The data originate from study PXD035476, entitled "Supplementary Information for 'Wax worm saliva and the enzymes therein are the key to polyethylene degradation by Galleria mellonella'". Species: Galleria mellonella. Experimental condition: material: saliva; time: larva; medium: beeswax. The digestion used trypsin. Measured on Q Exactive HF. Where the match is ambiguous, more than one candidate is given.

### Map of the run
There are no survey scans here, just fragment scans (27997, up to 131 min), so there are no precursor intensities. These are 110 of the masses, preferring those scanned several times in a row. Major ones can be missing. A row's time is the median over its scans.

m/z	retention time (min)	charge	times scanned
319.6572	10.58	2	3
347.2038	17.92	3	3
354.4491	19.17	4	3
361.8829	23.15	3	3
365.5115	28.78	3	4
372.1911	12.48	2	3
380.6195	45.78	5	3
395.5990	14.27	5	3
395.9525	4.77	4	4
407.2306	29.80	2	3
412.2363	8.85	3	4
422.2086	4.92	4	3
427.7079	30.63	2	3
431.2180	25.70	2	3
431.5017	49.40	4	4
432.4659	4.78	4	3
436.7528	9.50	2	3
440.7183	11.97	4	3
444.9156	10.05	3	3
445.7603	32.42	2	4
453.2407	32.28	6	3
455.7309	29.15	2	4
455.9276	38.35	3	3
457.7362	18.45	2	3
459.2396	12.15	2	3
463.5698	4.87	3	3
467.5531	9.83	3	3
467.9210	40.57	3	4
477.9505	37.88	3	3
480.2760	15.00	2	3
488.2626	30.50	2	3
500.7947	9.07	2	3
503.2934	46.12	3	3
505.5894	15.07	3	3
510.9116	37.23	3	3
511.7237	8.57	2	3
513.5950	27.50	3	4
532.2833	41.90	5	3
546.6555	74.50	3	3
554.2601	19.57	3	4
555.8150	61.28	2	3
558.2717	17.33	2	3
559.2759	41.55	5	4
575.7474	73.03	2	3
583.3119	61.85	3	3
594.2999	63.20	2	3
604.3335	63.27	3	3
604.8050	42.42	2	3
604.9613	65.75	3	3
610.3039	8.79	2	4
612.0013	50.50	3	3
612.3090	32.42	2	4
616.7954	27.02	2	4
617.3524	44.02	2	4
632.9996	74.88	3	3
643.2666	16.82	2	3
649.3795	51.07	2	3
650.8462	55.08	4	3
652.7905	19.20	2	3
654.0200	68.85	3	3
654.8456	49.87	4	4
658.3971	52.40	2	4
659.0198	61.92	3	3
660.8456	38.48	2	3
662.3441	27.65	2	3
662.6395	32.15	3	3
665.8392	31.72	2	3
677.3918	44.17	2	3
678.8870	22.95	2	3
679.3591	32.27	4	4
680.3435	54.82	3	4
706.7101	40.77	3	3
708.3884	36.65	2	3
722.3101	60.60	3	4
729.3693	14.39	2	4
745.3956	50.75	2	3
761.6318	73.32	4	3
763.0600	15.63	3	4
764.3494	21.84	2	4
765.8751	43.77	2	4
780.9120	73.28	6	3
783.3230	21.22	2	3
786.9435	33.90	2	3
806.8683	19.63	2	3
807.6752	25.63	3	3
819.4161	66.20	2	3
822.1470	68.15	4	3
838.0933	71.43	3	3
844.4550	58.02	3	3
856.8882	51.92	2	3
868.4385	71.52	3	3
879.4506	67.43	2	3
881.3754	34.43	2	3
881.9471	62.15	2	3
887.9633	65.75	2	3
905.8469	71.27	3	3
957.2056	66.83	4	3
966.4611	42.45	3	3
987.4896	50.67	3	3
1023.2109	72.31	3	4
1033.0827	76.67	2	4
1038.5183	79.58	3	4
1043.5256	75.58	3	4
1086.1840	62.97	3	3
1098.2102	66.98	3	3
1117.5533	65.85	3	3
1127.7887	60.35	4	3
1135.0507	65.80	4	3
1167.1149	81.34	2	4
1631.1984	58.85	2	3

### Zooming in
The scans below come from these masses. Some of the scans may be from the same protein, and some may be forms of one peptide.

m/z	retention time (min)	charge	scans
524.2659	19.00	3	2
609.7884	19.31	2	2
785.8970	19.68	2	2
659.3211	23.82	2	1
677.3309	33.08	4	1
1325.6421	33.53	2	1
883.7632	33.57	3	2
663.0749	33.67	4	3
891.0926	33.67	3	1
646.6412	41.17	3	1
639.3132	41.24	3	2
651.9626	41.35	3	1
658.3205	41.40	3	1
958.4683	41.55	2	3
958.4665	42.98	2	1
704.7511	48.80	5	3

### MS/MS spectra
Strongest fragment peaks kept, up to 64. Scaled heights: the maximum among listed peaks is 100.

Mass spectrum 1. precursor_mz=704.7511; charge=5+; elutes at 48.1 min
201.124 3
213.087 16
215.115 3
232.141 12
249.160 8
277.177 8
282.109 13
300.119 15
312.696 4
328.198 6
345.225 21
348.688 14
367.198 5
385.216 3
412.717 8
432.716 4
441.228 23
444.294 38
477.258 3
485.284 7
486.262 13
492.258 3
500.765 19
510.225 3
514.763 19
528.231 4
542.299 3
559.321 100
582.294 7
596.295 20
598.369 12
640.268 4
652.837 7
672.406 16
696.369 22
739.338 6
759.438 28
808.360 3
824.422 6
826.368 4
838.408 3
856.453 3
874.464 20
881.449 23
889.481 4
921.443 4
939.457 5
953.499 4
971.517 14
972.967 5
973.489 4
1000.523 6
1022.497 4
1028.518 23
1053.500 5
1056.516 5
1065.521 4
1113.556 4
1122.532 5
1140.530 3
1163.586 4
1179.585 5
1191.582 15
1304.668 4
Interpretation: no confident match

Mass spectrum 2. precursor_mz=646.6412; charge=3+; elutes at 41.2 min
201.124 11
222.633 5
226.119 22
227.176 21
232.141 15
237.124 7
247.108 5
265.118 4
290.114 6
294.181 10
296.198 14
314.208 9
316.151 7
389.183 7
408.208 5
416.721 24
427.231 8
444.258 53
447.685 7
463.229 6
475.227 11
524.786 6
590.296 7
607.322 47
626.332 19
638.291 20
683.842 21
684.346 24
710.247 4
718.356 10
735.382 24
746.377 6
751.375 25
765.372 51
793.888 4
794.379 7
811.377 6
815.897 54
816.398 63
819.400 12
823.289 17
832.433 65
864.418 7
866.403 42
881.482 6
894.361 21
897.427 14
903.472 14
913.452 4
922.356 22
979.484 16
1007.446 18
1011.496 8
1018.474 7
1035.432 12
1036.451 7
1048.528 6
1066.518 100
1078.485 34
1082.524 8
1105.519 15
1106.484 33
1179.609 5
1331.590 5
Interpretation: GSYTYDNVLAPQYPTAR, carrying a sodium ion in place of a proton (+21.982 Da) at an undetermined site
Reliability: good, 90%
Fragment ions:
ion	m/z
y7+	832.433
y14++ M+1	816.398
y14++	815.897
y4+	444.258
y13++	765.372
y5+	607.322
a10+	1078.485
b10+	1106.484
y6+	735.382
y7++	416.721
y12++ M+1	684.346
b8+	922.356
internal PQ	226.119
a8+	894.361
y12++	683.842
b7+	823.289
y15++	897.427
y8+	903.472
y6-NH3+	718.356
y4-NH3+	427.231
internal YT-CO	237.124
y5-NH3+	590.296
internal PQY	389.183
b3-H2O+	290.114
y4++	222.633
y7-NH3++	408.208
b12+	1331.590
internal YT-H2O	247.108
internal YT	265.118

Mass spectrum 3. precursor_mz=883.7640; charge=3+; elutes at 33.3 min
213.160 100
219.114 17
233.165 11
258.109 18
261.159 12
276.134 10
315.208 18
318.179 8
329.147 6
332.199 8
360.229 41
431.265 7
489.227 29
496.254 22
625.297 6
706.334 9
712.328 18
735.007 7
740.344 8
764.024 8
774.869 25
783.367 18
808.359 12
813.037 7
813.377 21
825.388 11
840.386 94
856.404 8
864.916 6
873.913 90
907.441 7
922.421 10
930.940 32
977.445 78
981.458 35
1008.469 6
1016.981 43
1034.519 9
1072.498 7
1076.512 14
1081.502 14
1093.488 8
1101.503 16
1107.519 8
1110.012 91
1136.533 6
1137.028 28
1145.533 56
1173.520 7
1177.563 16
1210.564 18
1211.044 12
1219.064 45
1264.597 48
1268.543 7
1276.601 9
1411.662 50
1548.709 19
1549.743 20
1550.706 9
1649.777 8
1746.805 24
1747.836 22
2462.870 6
Interpretation: VLFAGEATNPTHFSTVHGASETGYR
Reliability: firm, 99%
Fragment ions:
ion	m/z
b2+	213.160
y8+	840.386
y21++	1110.012
y16++	873.913
y9+	977.445
y22++	1145.533
y13+	1411.662
y12+	1264.597
y23++	1219.064
y19++	1016.981
b3+	360.229
y18++	981.458
y17++	930.940
y9++	489.227
y22-NH3++	1137.028
y14++	774.869
y4+	496.254
y14+	1548.709
internal AGE	258.109
y7+	783.367
y6+	712.328
internal FA	219.114
y11+	1177.563
y21-NH3++	1101.503
y10+	1076.512
y20++	1081.502
internal LF	261.159
internal LF-CO	233.165
y15++	825.388
internal FAG	276.134
y17-NH3++	922.421
y13++	706.334
y22+++	764.024
internal LFA	332.199
y15+	1649.777
b4+	431.265
y20-H2O++	1072.498
y22-H2O++	1136.533
y19-NH3++	1008.469
y16-H2O++	864.916
internal AGEA	329.147
y5+	625.297

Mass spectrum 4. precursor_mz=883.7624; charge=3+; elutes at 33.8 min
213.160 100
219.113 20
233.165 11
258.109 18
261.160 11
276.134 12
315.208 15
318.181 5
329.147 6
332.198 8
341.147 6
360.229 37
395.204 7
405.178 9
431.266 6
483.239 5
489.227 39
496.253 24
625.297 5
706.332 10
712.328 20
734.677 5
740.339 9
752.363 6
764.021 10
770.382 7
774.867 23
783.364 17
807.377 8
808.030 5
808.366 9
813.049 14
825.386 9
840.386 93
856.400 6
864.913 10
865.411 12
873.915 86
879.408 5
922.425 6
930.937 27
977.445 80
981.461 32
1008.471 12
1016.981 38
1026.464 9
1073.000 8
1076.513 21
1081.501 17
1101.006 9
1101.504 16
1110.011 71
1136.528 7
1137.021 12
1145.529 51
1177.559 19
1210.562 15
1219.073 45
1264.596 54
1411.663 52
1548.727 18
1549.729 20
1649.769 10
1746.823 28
Same precursor as scan 3. The peaks in common include scan 3's y17++, y18++, y19++, y20++, y21++, y22++, y22+++ and y23++.
Interpretation: VLFAGEATNPTHFSTVHGASETGYR
Reliability: firm, 99%
Fragment ions:
ion	m/z
b2+	213.160
y8+	840.386
y16++	873.915
y9+	977.445
y21++	1110.011
y12+	1264.596
y13+	1411.663
y22++	1145.529
y23++	1219.073
y9++	489.227
y19++	1016.981
b3+	360.229
y18++	981.461
y16+	1746.823
y17++	930.937
y4+	496.253
y14++	774.867
y10+	1076.513
internal FA	219.113
y14+ M+1	1549.729
y6+	712.328
y11+	1177.559
y14+	1548.727
internal AGE	258.109
y20++	1081.501
y7+	783.364
y21-NH3++	1101.504
y23-NH3++	1210.562
y23+++	813.049
y16-H2O++ M+1	865.411
y22-NH3++	1137.021
y19-NH3++	1008.471
internal FAG	276.134
internal LF-CO	233.165
internal LF	261.160
y13++	706.332
y22+++	764.021
y15+	1649.769
y16-H2O++	864.913
y21-H2O++	1101.006
y15++	825.386
internal FAGE	405.178
internal LFA	332.198
y3+	395.204
y22-H2O++	1136.528
b4+	431.266
internal AGEA	329.147
y17-NH3++	922.425
internal PTHF	483.239
y5+	625.297

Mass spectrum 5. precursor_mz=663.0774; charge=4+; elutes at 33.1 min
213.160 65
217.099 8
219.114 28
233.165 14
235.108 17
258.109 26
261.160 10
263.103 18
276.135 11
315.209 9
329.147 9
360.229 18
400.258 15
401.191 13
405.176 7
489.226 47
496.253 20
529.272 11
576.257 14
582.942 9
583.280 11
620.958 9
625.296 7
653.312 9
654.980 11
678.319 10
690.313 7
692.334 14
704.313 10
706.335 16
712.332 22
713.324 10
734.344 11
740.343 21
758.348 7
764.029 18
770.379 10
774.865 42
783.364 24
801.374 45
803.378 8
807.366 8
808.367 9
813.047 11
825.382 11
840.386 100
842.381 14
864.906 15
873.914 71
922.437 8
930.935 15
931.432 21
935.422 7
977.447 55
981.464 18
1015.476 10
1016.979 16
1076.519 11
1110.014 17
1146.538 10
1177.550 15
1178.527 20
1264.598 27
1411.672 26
Same neutral mass as scan 3, at another charge and at about the same time. Shared peaks include scan 3's y14++, y15++, y16++, y17++, y18++, y19++, y21++ and y22+++.
Interpretation: VLFAGEATNPTHFSTVHGASETGYR
Reliability: firm, 99%
Fragment ions:
ion	m/z
y8+	840.386
y16++	873.914
b2+	213.160
y9+	977.447
y9++	489.226
y14++	774.865
internal FA	219.114
y12+	1264.598
y13+	1411.672
internal AGE	258.109
y7+	783.364
y6+	712.332
y17++ M+1	931.432
y21+++	740.343
y4+	496.253
b3+	360.229
y22+++	764.029
y18++	981.464
y21++	1110.014
internal FS	235.108
y19++	1016.979
y13++	706.335
y16-H2O++	864.906
y17++	930.935
internal LF-CO	233.165
y23+++	813.047
internal FAG	276.135
y15++	825.382
y10+	1076.519
y16+++ M+1	583.280
y19+++	678.319
internal LF	261.160
internal AGEA	329.147
y16+++	582.942
y17+++	620.958
internal FS-H2O	217.099
internal FAGE	405.176
y5+	625.296

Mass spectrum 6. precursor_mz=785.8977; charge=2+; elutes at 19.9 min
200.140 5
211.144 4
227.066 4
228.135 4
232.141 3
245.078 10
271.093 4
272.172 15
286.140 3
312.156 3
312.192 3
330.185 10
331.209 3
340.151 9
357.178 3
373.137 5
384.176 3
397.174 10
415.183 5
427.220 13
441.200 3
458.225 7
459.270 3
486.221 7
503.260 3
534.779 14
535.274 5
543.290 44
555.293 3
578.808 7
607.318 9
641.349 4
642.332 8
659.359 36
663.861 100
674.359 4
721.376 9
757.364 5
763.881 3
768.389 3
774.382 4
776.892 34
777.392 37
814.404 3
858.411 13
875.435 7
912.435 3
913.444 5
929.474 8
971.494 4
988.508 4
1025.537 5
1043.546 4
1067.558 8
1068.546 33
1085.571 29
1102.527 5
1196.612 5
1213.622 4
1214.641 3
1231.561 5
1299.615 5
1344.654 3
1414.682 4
Interpretation: EDLGAPLTDSSGRPR
Reliability: firm, 99%
Fragment ions:
ion	m/z
y13++	663.861
y10++	543.290
precursor-H2O++ M+1	777.392
y6+	659.359
precursor-H2O++	776.892
y10-NH3+	1068.546
y10+	1085.571
y2+	272.172
y10-NH3++	534.779
internal PLTD	427.220
y8-NH3+	858.411
b2+	245.078
b4-H2O+	397.174
y14++	721.376
b3-H2O+	340.151
y12++	607.318
y10-H2O+	1067.558
y6-NH3+	642.332
y11++	578.808
b5+	486.221
a5+	458.225
y8+	875.435
y7-NH3+	757.364
b4+	415.183
y12-NH3+	1196.612
b13+	1299.615
internal PL	211.144
y9-NH3+	971.494
y12+	1213.622
b2-H2O+	227.066
y7+	774.382
y6-H2O+	641.349
internal DLG	286.140
b9+	912.435
internal PLT	312.192
internal DLGA	357.178

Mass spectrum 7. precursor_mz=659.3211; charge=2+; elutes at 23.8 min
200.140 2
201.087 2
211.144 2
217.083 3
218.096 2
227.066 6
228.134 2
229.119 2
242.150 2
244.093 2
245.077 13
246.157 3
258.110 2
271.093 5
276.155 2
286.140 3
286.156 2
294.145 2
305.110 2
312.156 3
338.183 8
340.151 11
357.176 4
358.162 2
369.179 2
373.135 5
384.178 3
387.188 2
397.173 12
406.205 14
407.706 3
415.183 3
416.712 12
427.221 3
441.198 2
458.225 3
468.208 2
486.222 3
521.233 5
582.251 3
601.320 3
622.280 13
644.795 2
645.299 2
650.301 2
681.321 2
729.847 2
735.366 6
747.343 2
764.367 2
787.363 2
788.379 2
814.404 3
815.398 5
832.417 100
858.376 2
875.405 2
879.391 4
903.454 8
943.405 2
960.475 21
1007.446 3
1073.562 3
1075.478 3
Compared with scan 6, this peptide measures about 253.15 Da lighter. Shared peaks include scan 6's b2+, b4+ and b5+. Shifted by that mass, divided by the ion's charge: scan 6's y6+ to 406.205 (y4+ here), y7+ to 521.233 (y5+ here), y8+ to 622.280 (y6+ here), y10+ to 832.417 (y8+ here), y10++ to 416.712 (y8++ here).
Interpretation: EDLGAPLTDSSGR
Reliability: firm, 99%
Fragment ions:
ion	m/z
y8+	832.417
y10+	960.475
y4+	406.205
y6+	622.280
b2+	245.077
b4-H2O+	397.173
y8++	416.712
b3-H2O+	340.151
y9+	903.454
y7+	735.366
b2-H2O+	227.066
y5+	521.233
y8-NH3+	815.398
internal DLGA	357.176
b5+	486.222
a5+	458.225
b4+	415.183
y11+	1073.562
internal DLG	286.140
a2+	217.083
internal PLTD	427.221
y8-H2O++	407.706
y8-H2O+	814.404
internal PL	211.144
internal LGA	242.150
a4+	387.188
internal DL	229.119
b3+	358.162
b5-H2O+	468.208

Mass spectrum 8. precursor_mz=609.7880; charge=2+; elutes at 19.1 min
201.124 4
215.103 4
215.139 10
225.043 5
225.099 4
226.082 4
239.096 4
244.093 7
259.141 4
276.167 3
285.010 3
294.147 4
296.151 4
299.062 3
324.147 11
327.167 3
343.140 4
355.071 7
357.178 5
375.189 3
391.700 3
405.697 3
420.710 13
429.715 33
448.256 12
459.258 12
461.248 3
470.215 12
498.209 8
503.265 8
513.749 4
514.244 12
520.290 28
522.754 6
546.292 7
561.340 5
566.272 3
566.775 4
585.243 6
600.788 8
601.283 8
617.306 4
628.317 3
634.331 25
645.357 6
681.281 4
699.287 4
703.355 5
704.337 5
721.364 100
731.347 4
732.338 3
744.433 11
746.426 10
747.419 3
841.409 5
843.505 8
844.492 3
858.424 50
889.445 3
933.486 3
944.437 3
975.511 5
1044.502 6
Interpretation: SSWHSNPFTR
Reliability: firm, 99%
Fragment ions:
ion	m/z
y6+	721.364
y7+	858.424
y7++	429.715
y4+	520.290
y5+	634.331
y7-H2O++	420.710
y8-NH3++	514.244
a4+	470.215
internal WH	324.147
b4+	498.209
y4-NH3+	503.265
b5+	585.243
y8++	522.754
y8+	1044.502
y6-H2O+	703.355
y6-NH3+	704.337
y5-NH3+	617.306
b6+	699.287
b6-H2O+	681.281
internal HS	225.099
b3-H2O+	343.140
y2-NH3+	259.141
internal WH-CO	296.151
y8-H2O++	513.749
y2+	276.167
y9++	566.272

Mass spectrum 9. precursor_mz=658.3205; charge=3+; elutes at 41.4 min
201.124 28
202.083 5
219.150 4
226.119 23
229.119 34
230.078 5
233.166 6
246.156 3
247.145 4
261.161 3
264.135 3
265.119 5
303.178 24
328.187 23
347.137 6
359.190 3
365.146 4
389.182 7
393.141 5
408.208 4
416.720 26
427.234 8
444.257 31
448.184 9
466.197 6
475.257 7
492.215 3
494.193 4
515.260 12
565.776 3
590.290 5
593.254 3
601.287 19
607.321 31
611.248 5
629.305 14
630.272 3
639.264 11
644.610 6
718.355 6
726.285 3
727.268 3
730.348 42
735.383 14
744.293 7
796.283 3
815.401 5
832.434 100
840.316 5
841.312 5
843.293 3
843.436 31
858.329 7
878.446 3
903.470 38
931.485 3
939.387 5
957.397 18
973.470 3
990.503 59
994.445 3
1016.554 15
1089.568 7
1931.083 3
Compared with scan 2, the neutral mass is about 35.04 Da heavier. Shared peaks include that scan's y4+, y5+, y6+, y7+, y7++ and y8+. Moved by the same mass: scan 2's b7+ to 858.329, b8+ to 957.397.
Interpretation: [Carbamidomethyl]-GSYTYDNVLAPQYPTAR
Reliability: fair, 70%
Fragment ions:
ion	m/z
y7+	832.434
y8+	903.470
y5+	607.321
y4+	444.257
y7++	416.720
internal PQ	226.119
b8+	957.397
y9+	1016.554
y6+	735.383
b4-H2O+	448.184
y4-NH3+	427.234
b7+	858.329
b6+	744.293
internal PQY	389.182
y6-NH3+	718.355
b3-H2O+	347.137
b4+	466.197
b8-H2O+	939.387
internal DN	230.078
b2+	202.083
b7-H2O+	840.316
b5-H2O+	611.248
y5-NH3+	590.290
y7-NH3+	815.401
internal YDN	393.141
internal YT	265.119
internal TYDN	494.193
y7-NH3++	408.208
b3+	365.146
y2+	246.156
y6-H2O++	359.190

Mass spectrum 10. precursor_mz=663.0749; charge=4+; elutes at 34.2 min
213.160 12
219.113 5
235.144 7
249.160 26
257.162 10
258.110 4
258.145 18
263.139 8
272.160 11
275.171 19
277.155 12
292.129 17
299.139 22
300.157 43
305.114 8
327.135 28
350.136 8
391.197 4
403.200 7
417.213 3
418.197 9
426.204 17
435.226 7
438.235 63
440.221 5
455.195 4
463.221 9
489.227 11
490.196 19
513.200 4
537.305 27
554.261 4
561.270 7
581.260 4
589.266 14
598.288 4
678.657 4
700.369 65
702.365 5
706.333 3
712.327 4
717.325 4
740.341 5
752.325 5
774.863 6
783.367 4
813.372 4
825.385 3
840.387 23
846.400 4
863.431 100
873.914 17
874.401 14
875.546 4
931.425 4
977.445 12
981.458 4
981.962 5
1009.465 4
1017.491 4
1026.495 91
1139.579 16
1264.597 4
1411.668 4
Same neutral mass as scan 3, at another charge. The peaks in common include scan 3's y9++, y12+, y13+, y13++, y14++, y15++, y16++ and y18++.
Interpretation: VLFAGEATNPTHFSTVHGASETGYR
Reliability: good, 90%
Fragment ions:
ion	m/z
y8+	840.387
y16++	873.914
b2+	213.160
y9+	977.445
y9++	489.227
y14++	774.863
y18++ M+1	981.962
y21+++	740.341
y13+	1411.668
y12+	1264.597
y6+	712.327
y18++	981.458
y7+	783.367
y13++	706.333
y15++	825.385
Another precursor seems to contribute: GEIYYYVYQK, 2+, precursor 663.33. Ions: y2+ 275.171, b3+ 300.157, y3+ 438.235, b4+ 463.221, y4+ 537.305, y5+ 700.369, y6+ 863.431, y7+ 1026.495, y8+ 1139.579

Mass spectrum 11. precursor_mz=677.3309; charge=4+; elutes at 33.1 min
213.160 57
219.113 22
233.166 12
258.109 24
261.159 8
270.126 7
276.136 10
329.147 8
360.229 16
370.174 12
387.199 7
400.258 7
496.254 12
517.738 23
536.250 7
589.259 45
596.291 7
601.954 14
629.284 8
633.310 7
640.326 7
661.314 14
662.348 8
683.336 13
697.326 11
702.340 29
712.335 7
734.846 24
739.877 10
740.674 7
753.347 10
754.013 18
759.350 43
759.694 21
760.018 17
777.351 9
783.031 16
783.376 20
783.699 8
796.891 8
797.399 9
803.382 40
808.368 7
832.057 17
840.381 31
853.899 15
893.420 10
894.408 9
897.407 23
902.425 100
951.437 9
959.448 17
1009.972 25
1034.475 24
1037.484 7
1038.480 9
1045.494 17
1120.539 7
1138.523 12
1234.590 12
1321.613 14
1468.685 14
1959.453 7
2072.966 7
Against scan 5, the neutral mass is about 57.01 Da heavier. Recurring here: that scan's b2+, b3+, y4+, y6+, y7+ and y8+. Shifted by that mass, divided by the ion's charge: that scan's y9+ to 1034.475, y9++ to 517.738, y12+ to 1321.613, y13+ to 1468.685, y13++ to 734.846.
Interpretation: VLFAGEATNPTHFSTVH[Carbamidomethyl]GASETGYR
Reliability: tentative, 60%
Other possibilities: VLFAGEATNPTHFSTVHGASE[Carbamidomethyl]TGYR [speculative, 10%]
Fragment ions (top candidate):
ion	m/z
y16++	902.425
b2+	213.160
y21+++	759.350
y14++	803.382
y8+	840.381
y18++	1009.972
y13++	734.846
y9+	1034.475
internal AGE	258.109
y9++	517.738
internal FA	219.113
y7+	783.376
y19++	1045.494
y23+++	832.057
y17++	959.448
b3+	360.229
y22+++	783.031
y15++	853.899
y16+++	601.954
y12++	661.314
y12+	1321.613
y13+	1468.685
y4+	496.254
internal LF-CO	233.166
y11+	1234.590
y21++	1138.523
y19+++	697.326
y16-H2O++	893.420
internal FAG	276.136
internal LF	261.159
internal AGEA	329.147
y19-NH3+	2072.966
y6+	712.335

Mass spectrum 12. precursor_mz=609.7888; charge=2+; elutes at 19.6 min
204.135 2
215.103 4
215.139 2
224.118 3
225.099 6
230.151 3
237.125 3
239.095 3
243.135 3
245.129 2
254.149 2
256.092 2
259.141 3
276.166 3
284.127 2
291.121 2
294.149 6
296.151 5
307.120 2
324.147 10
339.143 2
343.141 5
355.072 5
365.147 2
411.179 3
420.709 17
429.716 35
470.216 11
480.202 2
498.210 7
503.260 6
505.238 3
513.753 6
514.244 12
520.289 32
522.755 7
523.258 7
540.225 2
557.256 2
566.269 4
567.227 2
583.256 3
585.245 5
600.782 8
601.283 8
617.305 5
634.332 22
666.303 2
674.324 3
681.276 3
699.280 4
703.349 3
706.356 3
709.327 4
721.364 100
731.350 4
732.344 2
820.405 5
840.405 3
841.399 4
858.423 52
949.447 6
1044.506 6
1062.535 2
Same precursor as scan 8. Shared peaks include scan 8's y4+, y5+, y6+, y7+, y7++, y8+, y8++ and y9++.
Interpretation: SSWHSNPFTR
Reliability: firm, 99%
Fragment ions:
ion	m/z
y6+	721.364
y7+	858.423
y7++	429.716
y4+	520.289
y5+	634.332
y7-H2O++	420.709
y8-NH3++	514.244
a4+	470.216
internal WH	324.147
precursor-H2O++ M+1	601.283
precursor-H2O++	600.782
b4+	498.210
y8++ M+1	523.258
y8++	522.755
y8+	1044.506
internal HS	225.099
y4-NH3+	503.260
y8-H2O++	513.753
b5+	585.245
internal WH-CO	296.151
y5-NH3+	617.305
b3-H2O+	343.141
y7-NH3+	841.399
b6+	699.280
y9++	566.269
y7-H2O+	840.405
internal SWH	411.179
b6-H2O+	681.276
y6-H2O+	703.349
y2-NH3+	259.141
y2+	276.166
internal HSN	339.143
internal PF	245.129
b5-H2O+	567.227
b4-H2O+	480.202

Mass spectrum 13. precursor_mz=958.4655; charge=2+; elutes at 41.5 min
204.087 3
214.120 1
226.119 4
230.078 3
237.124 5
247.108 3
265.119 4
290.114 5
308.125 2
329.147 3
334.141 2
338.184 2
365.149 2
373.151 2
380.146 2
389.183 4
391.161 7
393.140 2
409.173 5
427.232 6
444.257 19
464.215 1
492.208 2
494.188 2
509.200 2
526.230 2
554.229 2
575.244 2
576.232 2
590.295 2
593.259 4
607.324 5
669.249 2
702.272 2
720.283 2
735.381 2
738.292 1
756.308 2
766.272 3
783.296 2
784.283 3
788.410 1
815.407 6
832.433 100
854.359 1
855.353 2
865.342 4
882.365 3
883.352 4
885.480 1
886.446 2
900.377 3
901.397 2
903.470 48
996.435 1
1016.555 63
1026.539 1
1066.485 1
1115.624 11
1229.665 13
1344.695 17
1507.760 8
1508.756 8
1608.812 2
Compared with scan 2, the neutral mass is about 21.99 Da lighter. Recurring here: that scan's y4+, y5+, y6+, y7+ and y8+. Moved by the same mass, divided by the ion's charge: scan 2's b8+ to 900.377, y15++ to 886.446.
Interpretation: GSYTYDNVLAPQYPTAR
Reliability: firm, 99%
Fragment ions:
ion	m/z
y7+	832.433
y9+	1016.555
y8+	903.470
y4+	444.257
y12+	1344.695
y11+	1229.665
y10+	1115.624
y13+ M+1	1508.756
y13+	1507.760
b4-H2O+	391.161
y7-NH3+	815.407
y4-NH3+	427.232
b3-H2O+	290.114
y5+	607.324
b4+	409.173
internal YT-CO	237.124
internal YT	265.119
b8-NH3+	883.352
internal PQY	389.183
internal PQ	226.119
b8+	900.377
internal YT-H2O	247.108
b7-NH3+	784.283
internal DNV	329.147
b8-H2O+	882.365
internal DN	230.078
internal YDNV	492.208
internal TYD	380.146
y5-NH3+	590.295
b6-H2O+	669.249
internal YDN	393.140
y14+	1608.812
y15++	886.446
y6+	735.381
b3+	308.125
b5-H2O+	554.229
internal TYDN	494.188
b7-H2O+	783.296
b9-NH3+	996.435
b10-H2O+	1066.485
internal NV	214.120

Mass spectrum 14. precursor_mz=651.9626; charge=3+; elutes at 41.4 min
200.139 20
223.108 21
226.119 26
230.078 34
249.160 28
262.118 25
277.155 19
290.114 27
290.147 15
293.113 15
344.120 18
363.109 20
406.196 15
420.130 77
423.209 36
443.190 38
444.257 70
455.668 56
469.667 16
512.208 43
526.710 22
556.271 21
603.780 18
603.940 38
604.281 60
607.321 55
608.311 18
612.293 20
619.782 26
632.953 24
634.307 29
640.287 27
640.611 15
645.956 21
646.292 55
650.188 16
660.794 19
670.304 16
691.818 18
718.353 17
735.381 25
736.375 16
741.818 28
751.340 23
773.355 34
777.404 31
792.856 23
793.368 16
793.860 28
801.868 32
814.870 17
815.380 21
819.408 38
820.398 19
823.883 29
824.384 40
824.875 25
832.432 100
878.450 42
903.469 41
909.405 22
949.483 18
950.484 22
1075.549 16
Relative to scan 13, the neutral mass is about 37.95 Da heavier. Recurring here: scan 13's y4+, y5+, y6+, y7+ and y8+.
Interpretation: GSYTYDNVLAPQYPTAR and a calcium ion in place of two protons (+37.947 Da), position not fixed by the fragments
Reliability: good, 90%
Fragment ions:
ion	m/z
y7+	832.432
y4+	444.257
precursor-NH3+++	646.292
y5+	607.321
y8+	903.469
y14++ M+1	824.384
y15+++	603.940
y13++	773.355
y14++	823.883
b3-H2O+	290.114
y6+	735.381
y16+++	632.953
precursor-H2O+++	645.956
y12++	691.818
y6-NH3+	718.353
y14-H2O++	814.870

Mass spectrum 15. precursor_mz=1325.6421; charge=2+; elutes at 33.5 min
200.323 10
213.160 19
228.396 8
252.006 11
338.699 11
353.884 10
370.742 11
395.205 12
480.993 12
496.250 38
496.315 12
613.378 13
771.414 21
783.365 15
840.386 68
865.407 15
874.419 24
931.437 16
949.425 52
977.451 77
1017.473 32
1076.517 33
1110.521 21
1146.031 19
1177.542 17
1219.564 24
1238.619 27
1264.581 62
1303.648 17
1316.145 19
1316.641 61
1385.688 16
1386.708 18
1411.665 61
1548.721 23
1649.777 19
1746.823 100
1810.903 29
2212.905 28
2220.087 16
Compared with scan 5, the neutral mass is about 0.99 Da heavier. The peaks in common include that scan's b2+, y4+, y7+, y8+, y9+, y10+, y12+ and y13+. Moved by the same mass, divided by the ion's charge: that scan's y17++ to 931.437, y19++ to 1017.473, y21++ to 1110.521.
Interpretation: VLFAGEATN[Deamidated]PTHFSTVHGASETGYR
Reliability: tentative, 60%
Other possibilities: VLFAGEATNPTHFSTVHGASETGYR with an M+1 precursor [speculative, 25%]
Fragment ions (top candidate):
ion	m/z
y16+	1746.823
y9+	977.451
y8+	840.386
y12+	1264.581
precursor-H2O++	1316.641
y13+	1411.665
y4+	496.250
y10+	1076.517
y19++	1017.473
b17+	1810.903
y23++	1219.564
y14+	1548.721
y21++	1110.521
b8-H2O+	771.414
y15+	1649.777
b2+	213.160
y22++	1146.031
y17++	931.437
y16-NH3++	865.407
y7+	783.365
y3+	395.205

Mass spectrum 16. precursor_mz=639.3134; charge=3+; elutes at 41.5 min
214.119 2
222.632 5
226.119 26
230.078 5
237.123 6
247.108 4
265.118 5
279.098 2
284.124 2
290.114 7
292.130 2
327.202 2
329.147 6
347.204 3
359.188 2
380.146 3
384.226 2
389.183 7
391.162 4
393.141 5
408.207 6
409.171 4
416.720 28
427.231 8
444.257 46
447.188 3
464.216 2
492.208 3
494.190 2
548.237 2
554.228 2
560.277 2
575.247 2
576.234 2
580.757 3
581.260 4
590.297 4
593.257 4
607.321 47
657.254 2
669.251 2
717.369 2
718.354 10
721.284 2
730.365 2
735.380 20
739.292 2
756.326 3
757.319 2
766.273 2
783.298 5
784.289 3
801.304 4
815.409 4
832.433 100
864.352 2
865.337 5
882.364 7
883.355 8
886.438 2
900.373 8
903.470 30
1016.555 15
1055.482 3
Same neutral mass as scan 13, at another charge and at about the same time. Shared peaks include that scan's b8+, y4+, y5+, y6+, y7+, y8+, y9+ and y15++.
Interpretation: GSYTYDNVLAPQYPTAR
Reliability: firm, 99%
Fragment ions:
ion	m/z
y7+	832.433
y5+	607.321
y4+	444.257
y8+	903.470
y7++	416.720
internal PQ	226.119
y6+	735.380
y9+	1016.555
y6-NH3+	718.354
b8-NH3+	883.355
y4-NH3+	427.231
b8+	900.373
b3-H2O+	290.114
b8-H2O+	882.364
internal PQY	389.183
internal YT-CO	237.123
y7-NH3++	408.207
internal DNV	329.147
internal DN	230.078
internal YDN	393.141
b7-H2O+	783.298
y4++	222.632
internal YT	265.118
b4+	409.171
b7+	801.304
b4-H2O+	391.162
y7-NH3+	815.409
y5-NH3+	590.297
internal YT-H2O	247.108
internal YDNV	492.208
y3+	347.204
internal TYD	380.146
internal YD	279.098
internal TYDN	494.190
b6-H2O+	669.251
b5-H2O+	554.228
y4-NH3++	214.119
y6-H2O++	359.188
y6-H2O+	717.369
internal NVL	327.202
y15++	886.438
internal QY	292.130

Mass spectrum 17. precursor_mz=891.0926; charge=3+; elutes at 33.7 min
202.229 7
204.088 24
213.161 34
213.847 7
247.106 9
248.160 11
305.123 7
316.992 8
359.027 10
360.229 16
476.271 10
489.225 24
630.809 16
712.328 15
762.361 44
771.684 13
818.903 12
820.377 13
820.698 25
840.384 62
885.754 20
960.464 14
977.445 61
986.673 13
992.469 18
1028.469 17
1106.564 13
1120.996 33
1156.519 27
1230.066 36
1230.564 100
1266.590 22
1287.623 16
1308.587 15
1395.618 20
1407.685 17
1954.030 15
Interpretation: VLFAGEATNPTHFSTVHGASETGYR with a sodium ion in place of a proton (+21.982 Da); the site is not settled
Reliability: tentative, 40%
Fragment ions:
ion	m/z
y23++ M+1	1230.564
y8+	840.384
y9+	977.445
y23++	1230.066
b2+	213.161
y21++	1120.996
y22++	1156.519
y9++	489.225
b13+	1407.685
b3+	360.229
b12++	630.809
y6+	712.328
y23+++	820.377

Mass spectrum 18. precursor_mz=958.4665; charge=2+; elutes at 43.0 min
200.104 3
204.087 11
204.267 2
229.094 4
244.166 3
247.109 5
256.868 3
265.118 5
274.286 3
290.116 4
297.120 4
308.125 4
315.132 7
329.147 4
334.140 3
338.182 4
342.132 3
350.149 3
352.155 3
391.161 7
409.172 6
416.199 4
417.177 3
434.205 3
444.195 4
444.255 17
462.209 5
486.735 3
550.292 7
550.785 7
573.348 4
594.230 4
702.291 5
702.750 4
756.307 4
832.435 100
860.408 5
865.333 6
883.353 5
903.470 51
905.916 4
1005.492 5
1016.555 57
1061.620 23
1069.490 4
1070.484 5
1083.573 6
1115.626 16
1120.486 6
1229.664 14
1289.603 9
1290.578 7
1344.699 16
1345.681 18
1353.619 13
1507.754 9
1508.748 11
The same neutral mass as scan 16, in a different charge state. Shared peaks include scan 16's b4+, y4+, y7+, y8+ and y9+.
Interpretation: GSYTYDNVLAPQYPTAR
Reliability: firm, 99%
Fragment ions:
ion	m/z
y7+	832.435
y9+	1016.555
y8+	903.470
y4+	444.255
y12+	1344.699
y10+	1115.626
y11+	1229.664
y13+ M+1	1508.748
y13+	1507.754
b4-H2O+	391.161
b4+	409.172
b8-NH3+	883.353
internal YT-H2O	247.109
internal YT	265.118
b3-H2O+	290.116
b3+	308.125
internal DNV	329.147

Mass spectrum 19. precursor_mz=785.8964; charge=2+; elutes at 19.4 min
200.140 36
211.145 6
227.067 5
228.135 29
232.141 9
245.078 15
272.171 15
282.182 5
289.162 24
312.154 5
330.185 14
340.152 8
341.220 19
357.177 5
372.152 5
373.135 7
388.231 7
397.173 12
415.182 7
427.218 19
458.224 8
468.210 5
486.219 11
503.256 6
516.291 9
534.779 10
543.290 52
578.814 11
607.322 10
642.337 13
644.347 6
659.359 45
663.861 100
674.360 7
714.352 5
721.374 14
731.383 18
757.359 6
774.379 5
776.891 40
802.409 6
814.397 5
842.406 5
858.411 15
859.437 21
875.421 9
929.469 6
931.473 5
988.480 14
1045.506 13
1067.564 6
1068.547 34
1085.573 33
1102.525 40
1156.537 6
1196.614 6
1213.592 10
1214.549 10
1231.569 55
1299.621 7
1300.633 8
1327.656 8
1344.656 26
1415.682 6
The same precursor as scan 6. Shared peaks include that scan's y6+, y7+, y10+, y10++, y11++, y12++, y13++ and y14++.
Interpretation: EDLGAPLTDSSGRPR
Reliability: firm, 99%
Fragment ions:
ion	m/z
y13++	663.861
y10++	543.290
y6+	659.359
precursor-H2O++	776.891
y10-NH3+	1068.547
y10+	1085.573
internal PLTD	427.218
y8-NH3+	858.411
y2+	272.171
b2+	245.078
y14++	721.374
y6-NH3+	642.337
b4-H2O+	397.173
y11++	578.814
b5+	486.219
y10-NH3++	534.779
y12++	607.322
b13+ M+1	1300.633
a5+	458.224
b3-H2O+	340.152
b4+	415.182
b13+	1299.621
internal PL	211.145
y10-H2O+	1067.564
y12-NH3+	1196.614
y7-NH3+	757.359
b5-H2O+	468.210
b2-H2O+	227.067
internal APL	282.182
y7+	774.379
internal DLGA	357.177

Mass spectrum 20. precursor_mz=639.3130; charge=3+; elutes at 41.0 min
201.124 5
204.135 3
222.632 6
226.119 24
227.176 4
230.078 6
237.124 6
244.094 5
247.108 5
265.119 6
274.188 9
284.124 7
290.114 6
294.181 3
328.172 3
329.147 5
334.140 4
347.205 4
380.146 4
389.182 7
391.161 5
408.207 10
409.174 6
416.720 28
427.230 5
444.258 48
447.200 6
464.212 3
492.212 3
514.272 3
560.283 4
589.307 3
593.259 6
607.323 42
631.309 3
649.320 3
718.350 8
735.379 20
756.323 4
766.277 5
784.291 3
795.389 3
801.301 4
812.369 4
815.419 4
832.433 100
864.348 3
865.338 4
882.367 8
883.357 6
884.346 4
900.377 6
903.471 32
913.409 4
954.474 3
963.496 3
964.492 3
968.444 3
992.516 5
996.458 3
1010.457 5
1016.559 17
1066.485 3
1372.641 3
Same neutral mass as scan 13, in a different charge state. Recurring here: scan 13's b4+, b8+, y4+, y5+, y6+, y7+, y8+ and y9+.
Interpretation: GSYTYDNVLAPQYPTAR
Reliability: firm, 99%
Fragment ions:
ion	m/z
y7+	832.433
y4+	444.258
y5+	607.323
y8+	903.471
y7++	416.720
internal PQ	226.119
y6+	735.379
y9+	1016.559
y7-NH3++	408.207
b8-H2O+	882.367
y6-NH3+	718.350
internal PQY	389.182
internal DN	230.078
b3-H2O+	290.114
y4++	222.632
internal YT	265.119
internal YT-CO	237.124
b8+	900.377
b8-NH3+	883.357
b4+	409.174
y4-NH3+	427.230
internal YT-H2O	247.108
internal DNV	329.147
b4-H2O+	391.161
b7+	801.301
internal TYD	380.146
y3+	347.205
internal YDNV	492.212
y5-H2O+	589.307
b10-H2O+	1066.485

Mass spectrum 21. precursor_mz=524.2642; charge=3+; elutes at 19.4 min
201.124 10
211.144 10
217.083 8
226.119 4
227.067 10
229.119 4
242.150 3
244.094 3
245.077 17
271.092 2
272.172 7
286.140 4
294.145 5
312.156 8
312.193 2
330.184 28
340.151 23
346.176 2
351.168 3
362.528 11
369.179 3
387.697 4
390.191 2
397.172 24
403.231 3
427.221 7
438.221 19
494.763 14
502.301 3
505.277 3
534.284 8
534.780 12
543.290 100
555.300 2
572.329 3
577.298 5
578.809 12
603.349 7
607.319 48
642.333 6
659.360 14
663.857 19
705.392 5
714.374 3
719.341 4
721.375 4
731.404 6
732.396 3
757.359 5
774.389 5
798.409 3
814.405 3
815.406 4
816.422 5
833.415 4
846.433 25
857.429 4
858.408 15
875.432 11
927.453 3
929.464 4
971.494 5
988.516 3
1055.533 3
Same neutral mass as scan 19, at another charge and at about the same time. Shared peaks include scan 19's y2+, y6+, y7+, y10++, y11++, y12++, y13++ and y14++.
Interpretation: EDLGAPLTDSSGRPR
Reliability: good, 90%
Fragment ions:
ion	m/z
y10++	543.290
y12++	607.319
y6++	330.184
b4-H2O+	397.172
b3-H2O+	340.151
y8++	438.221
y13++	663.857
b2+	245.077
y8-NH3+	858.408
y9++	494.763
y6+	659.360
y11++	578.809
y10-NH3++	534.780
y8+	875.432
b2-H2O+	227.067
internal DL-CO	201.124
internal PL	211.144
a2+	217.083
y10-H2O++	534.284
y2+	272.172
internal PLTD	427.221
y6-NH3+	642.333
y7-NH3+	757.359
y7+	774.389
y9-NH3+	971.494
y7++	387.697
internal DL	229.119
y8-H2O+	857.429
y14++	721.375
internal GAP	226.119
internal DLG	286.140
y9+	988.516
internal LGA	242.150
y5+	572.329
internal PLT	312.193
y5-NH3+	555.300

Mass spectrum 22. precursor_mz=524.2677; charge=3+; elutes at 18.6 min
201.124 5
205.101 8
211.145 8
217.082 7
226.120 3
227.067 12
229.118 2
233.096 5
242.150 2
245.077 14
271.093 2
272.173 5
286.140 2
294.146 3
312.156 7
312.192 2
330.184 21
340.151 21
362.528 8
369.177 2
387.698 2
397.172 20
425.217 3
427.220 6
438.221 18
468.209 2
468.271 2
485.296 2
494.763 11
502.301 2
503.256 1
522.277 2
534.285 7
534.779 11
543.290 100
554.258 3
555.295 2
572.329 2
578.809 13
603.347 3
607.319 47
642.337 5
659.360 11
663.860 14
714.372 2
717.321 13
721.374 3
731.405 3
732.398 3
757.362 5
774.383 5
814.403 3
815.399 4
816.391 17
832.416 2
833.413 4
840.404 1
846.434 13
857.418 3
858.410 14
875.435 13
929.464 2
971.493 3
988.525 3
Same neutral mass as scan 6, at another charge. Recurring here: scan 6's y6+, y7+, y8+, y10++, y11++, y12++, y13++ and y14++.
Interpretation: EDLGAPLTDSSGRPR
Reliability: firm, 99%
Fragment ions:
ion	m/z
y10++	543.290
y12++	607.319
y6++	330.184
b3-H2O+	340.151
b4-H2O+	397.172
y8++	438.221
b2+	245.077
y8-NH3+	858.410
y13++	663.860
y8+	875.435
y11++	578.809
b2-H2O+	227.067
y9++	494.763
y6+	659.360
y10-NH3++	534.779
internal PL	211.145
a2+	217.082
y10-H2O++	534.285
internal PLTD	427.220
y2+	272.173
y7-NH3+	757.362
y7+	774.383
y6-NH3+	642.337
y8-H2O+	857.418
y14++	721.374
y9-NH3+	971.493
y9+	988.525
internal GAP	226.120
y7++	387.698
internal DLG	286.140
y5+	572.329
y4-NH3+	468.271
internal PLT	312.192
internal LGA	242.150
internal DL	229.118
b5-H2O+	468.209
y4+	485.296
Another precursor seems to contribute: TVDQTVLDR, 2+, precursor 523.78. Ions: b2+ 201.124, y4+ 502.301, y5+ 603.347, y6+ 731.405, y7+ 846.434

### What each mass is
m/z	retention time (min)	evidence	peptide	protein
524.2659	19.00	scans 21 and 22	EDLGAPLTDSSGRPR	Possible lysine-specific histone demethylase 1-like (A0ABM3MBA7)
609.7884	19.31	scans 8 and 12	SSWHSNPFTR	Possible lysine-specific histone demethylase 1-like (A0ABM3MBA7)
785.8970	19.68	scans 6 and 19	EDLGAPLTDSSGRPR	Possible lysine-specific histone demethylase 1-like (A0ABM3MBA7)
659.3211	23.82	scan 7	EDLGAPLTDSSGR	Possible lysine-specific histone demethylase 1-like (A0ABM3MBA7)
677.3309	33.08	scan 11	VLFAGEATNPTHFSTVH[Carbamidomethyl]GASETGYR (uncertain)	Possible lysine-specific histone demethylase 1-like (A0ABM3MBA7), if the peptide is right
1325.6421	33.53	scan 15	VLFAGEATN[Deamidated]PTHFSTVHGASETGYR (uncertain)	Possible lysine-specific histone demethylase 1-like (A0ABM3MBA7)
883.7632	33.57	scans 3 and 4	VLFAGEATNPTHFSTVHGASETGYR	Possible lysine-specific histone demethylase 1-like (A0ABM3MBA7)
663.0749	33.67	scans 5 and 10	VLFAGEATNPTHFSTVHGASETGYR	Possible lysine-specific histone demethylase 1-like (A0ABM3MBA7)
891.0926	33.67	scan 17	VLFAGEATNPTHFSTVHGASETGYR, carrying a sodium ion in place of a proton (+21.982 Da) at an undetermined site (only a guess)	Possible lysine-specific histone demethylase 1-like (A0ABM3MBA7), if the peptide is right
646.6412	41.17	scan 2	GSYTYDNVLAPQYPTAR, carrying a sodium ion in place of a proton (+21.982 Da) at an undetermined site	Possible lysine-specific histone demethylase 1-like (A0ABM3MBA7)
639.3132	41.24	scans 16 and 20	GSYTYDNVLAPQYPTAR	Possible lysine-specific histone demethylase 1-like (A0ABM3MBA7)
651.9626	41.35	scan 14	GSYTYDNVLAPQYPTAR plus a calcium ion in place of two protons (+37.947 Da), site not determined	Possible lysine-specific histone demethylase 1-like (A0ABM3MBA7)
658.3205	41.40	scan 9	[Carbamidomethyl]-GSYTYDNVLAPQYPTAR (uncertain)	Possible lysine-specific histone demethylase 1-like (A0ABM3MBA7), if the peptide is right
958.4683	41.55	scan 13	GSYTYDNVLAPQYPTAR	Possible lysine-specific histone demethylase 1-like (A0ABM3MBA7)
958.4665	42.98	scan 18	GSYTYDNVLAPQYPTAR	Possible lysine-specific histone demethylase 1-like (A0ABM3MBA7)
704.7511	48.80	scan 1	unlabelled	-

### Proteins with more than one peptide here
- Scans 2, 3, 4, 5, 6, 7, 8, 10, 12, 13, 14, 15, 16, 18, 19, 20, 21 and 22: 5 peptides of Possible lysine-specific histone demethylase 1-like (LOC113514762, A0ABM3MBA7). These scans cover residues 418-484 of its 493 residues. Scans 9, 11 and 17 may belong here too.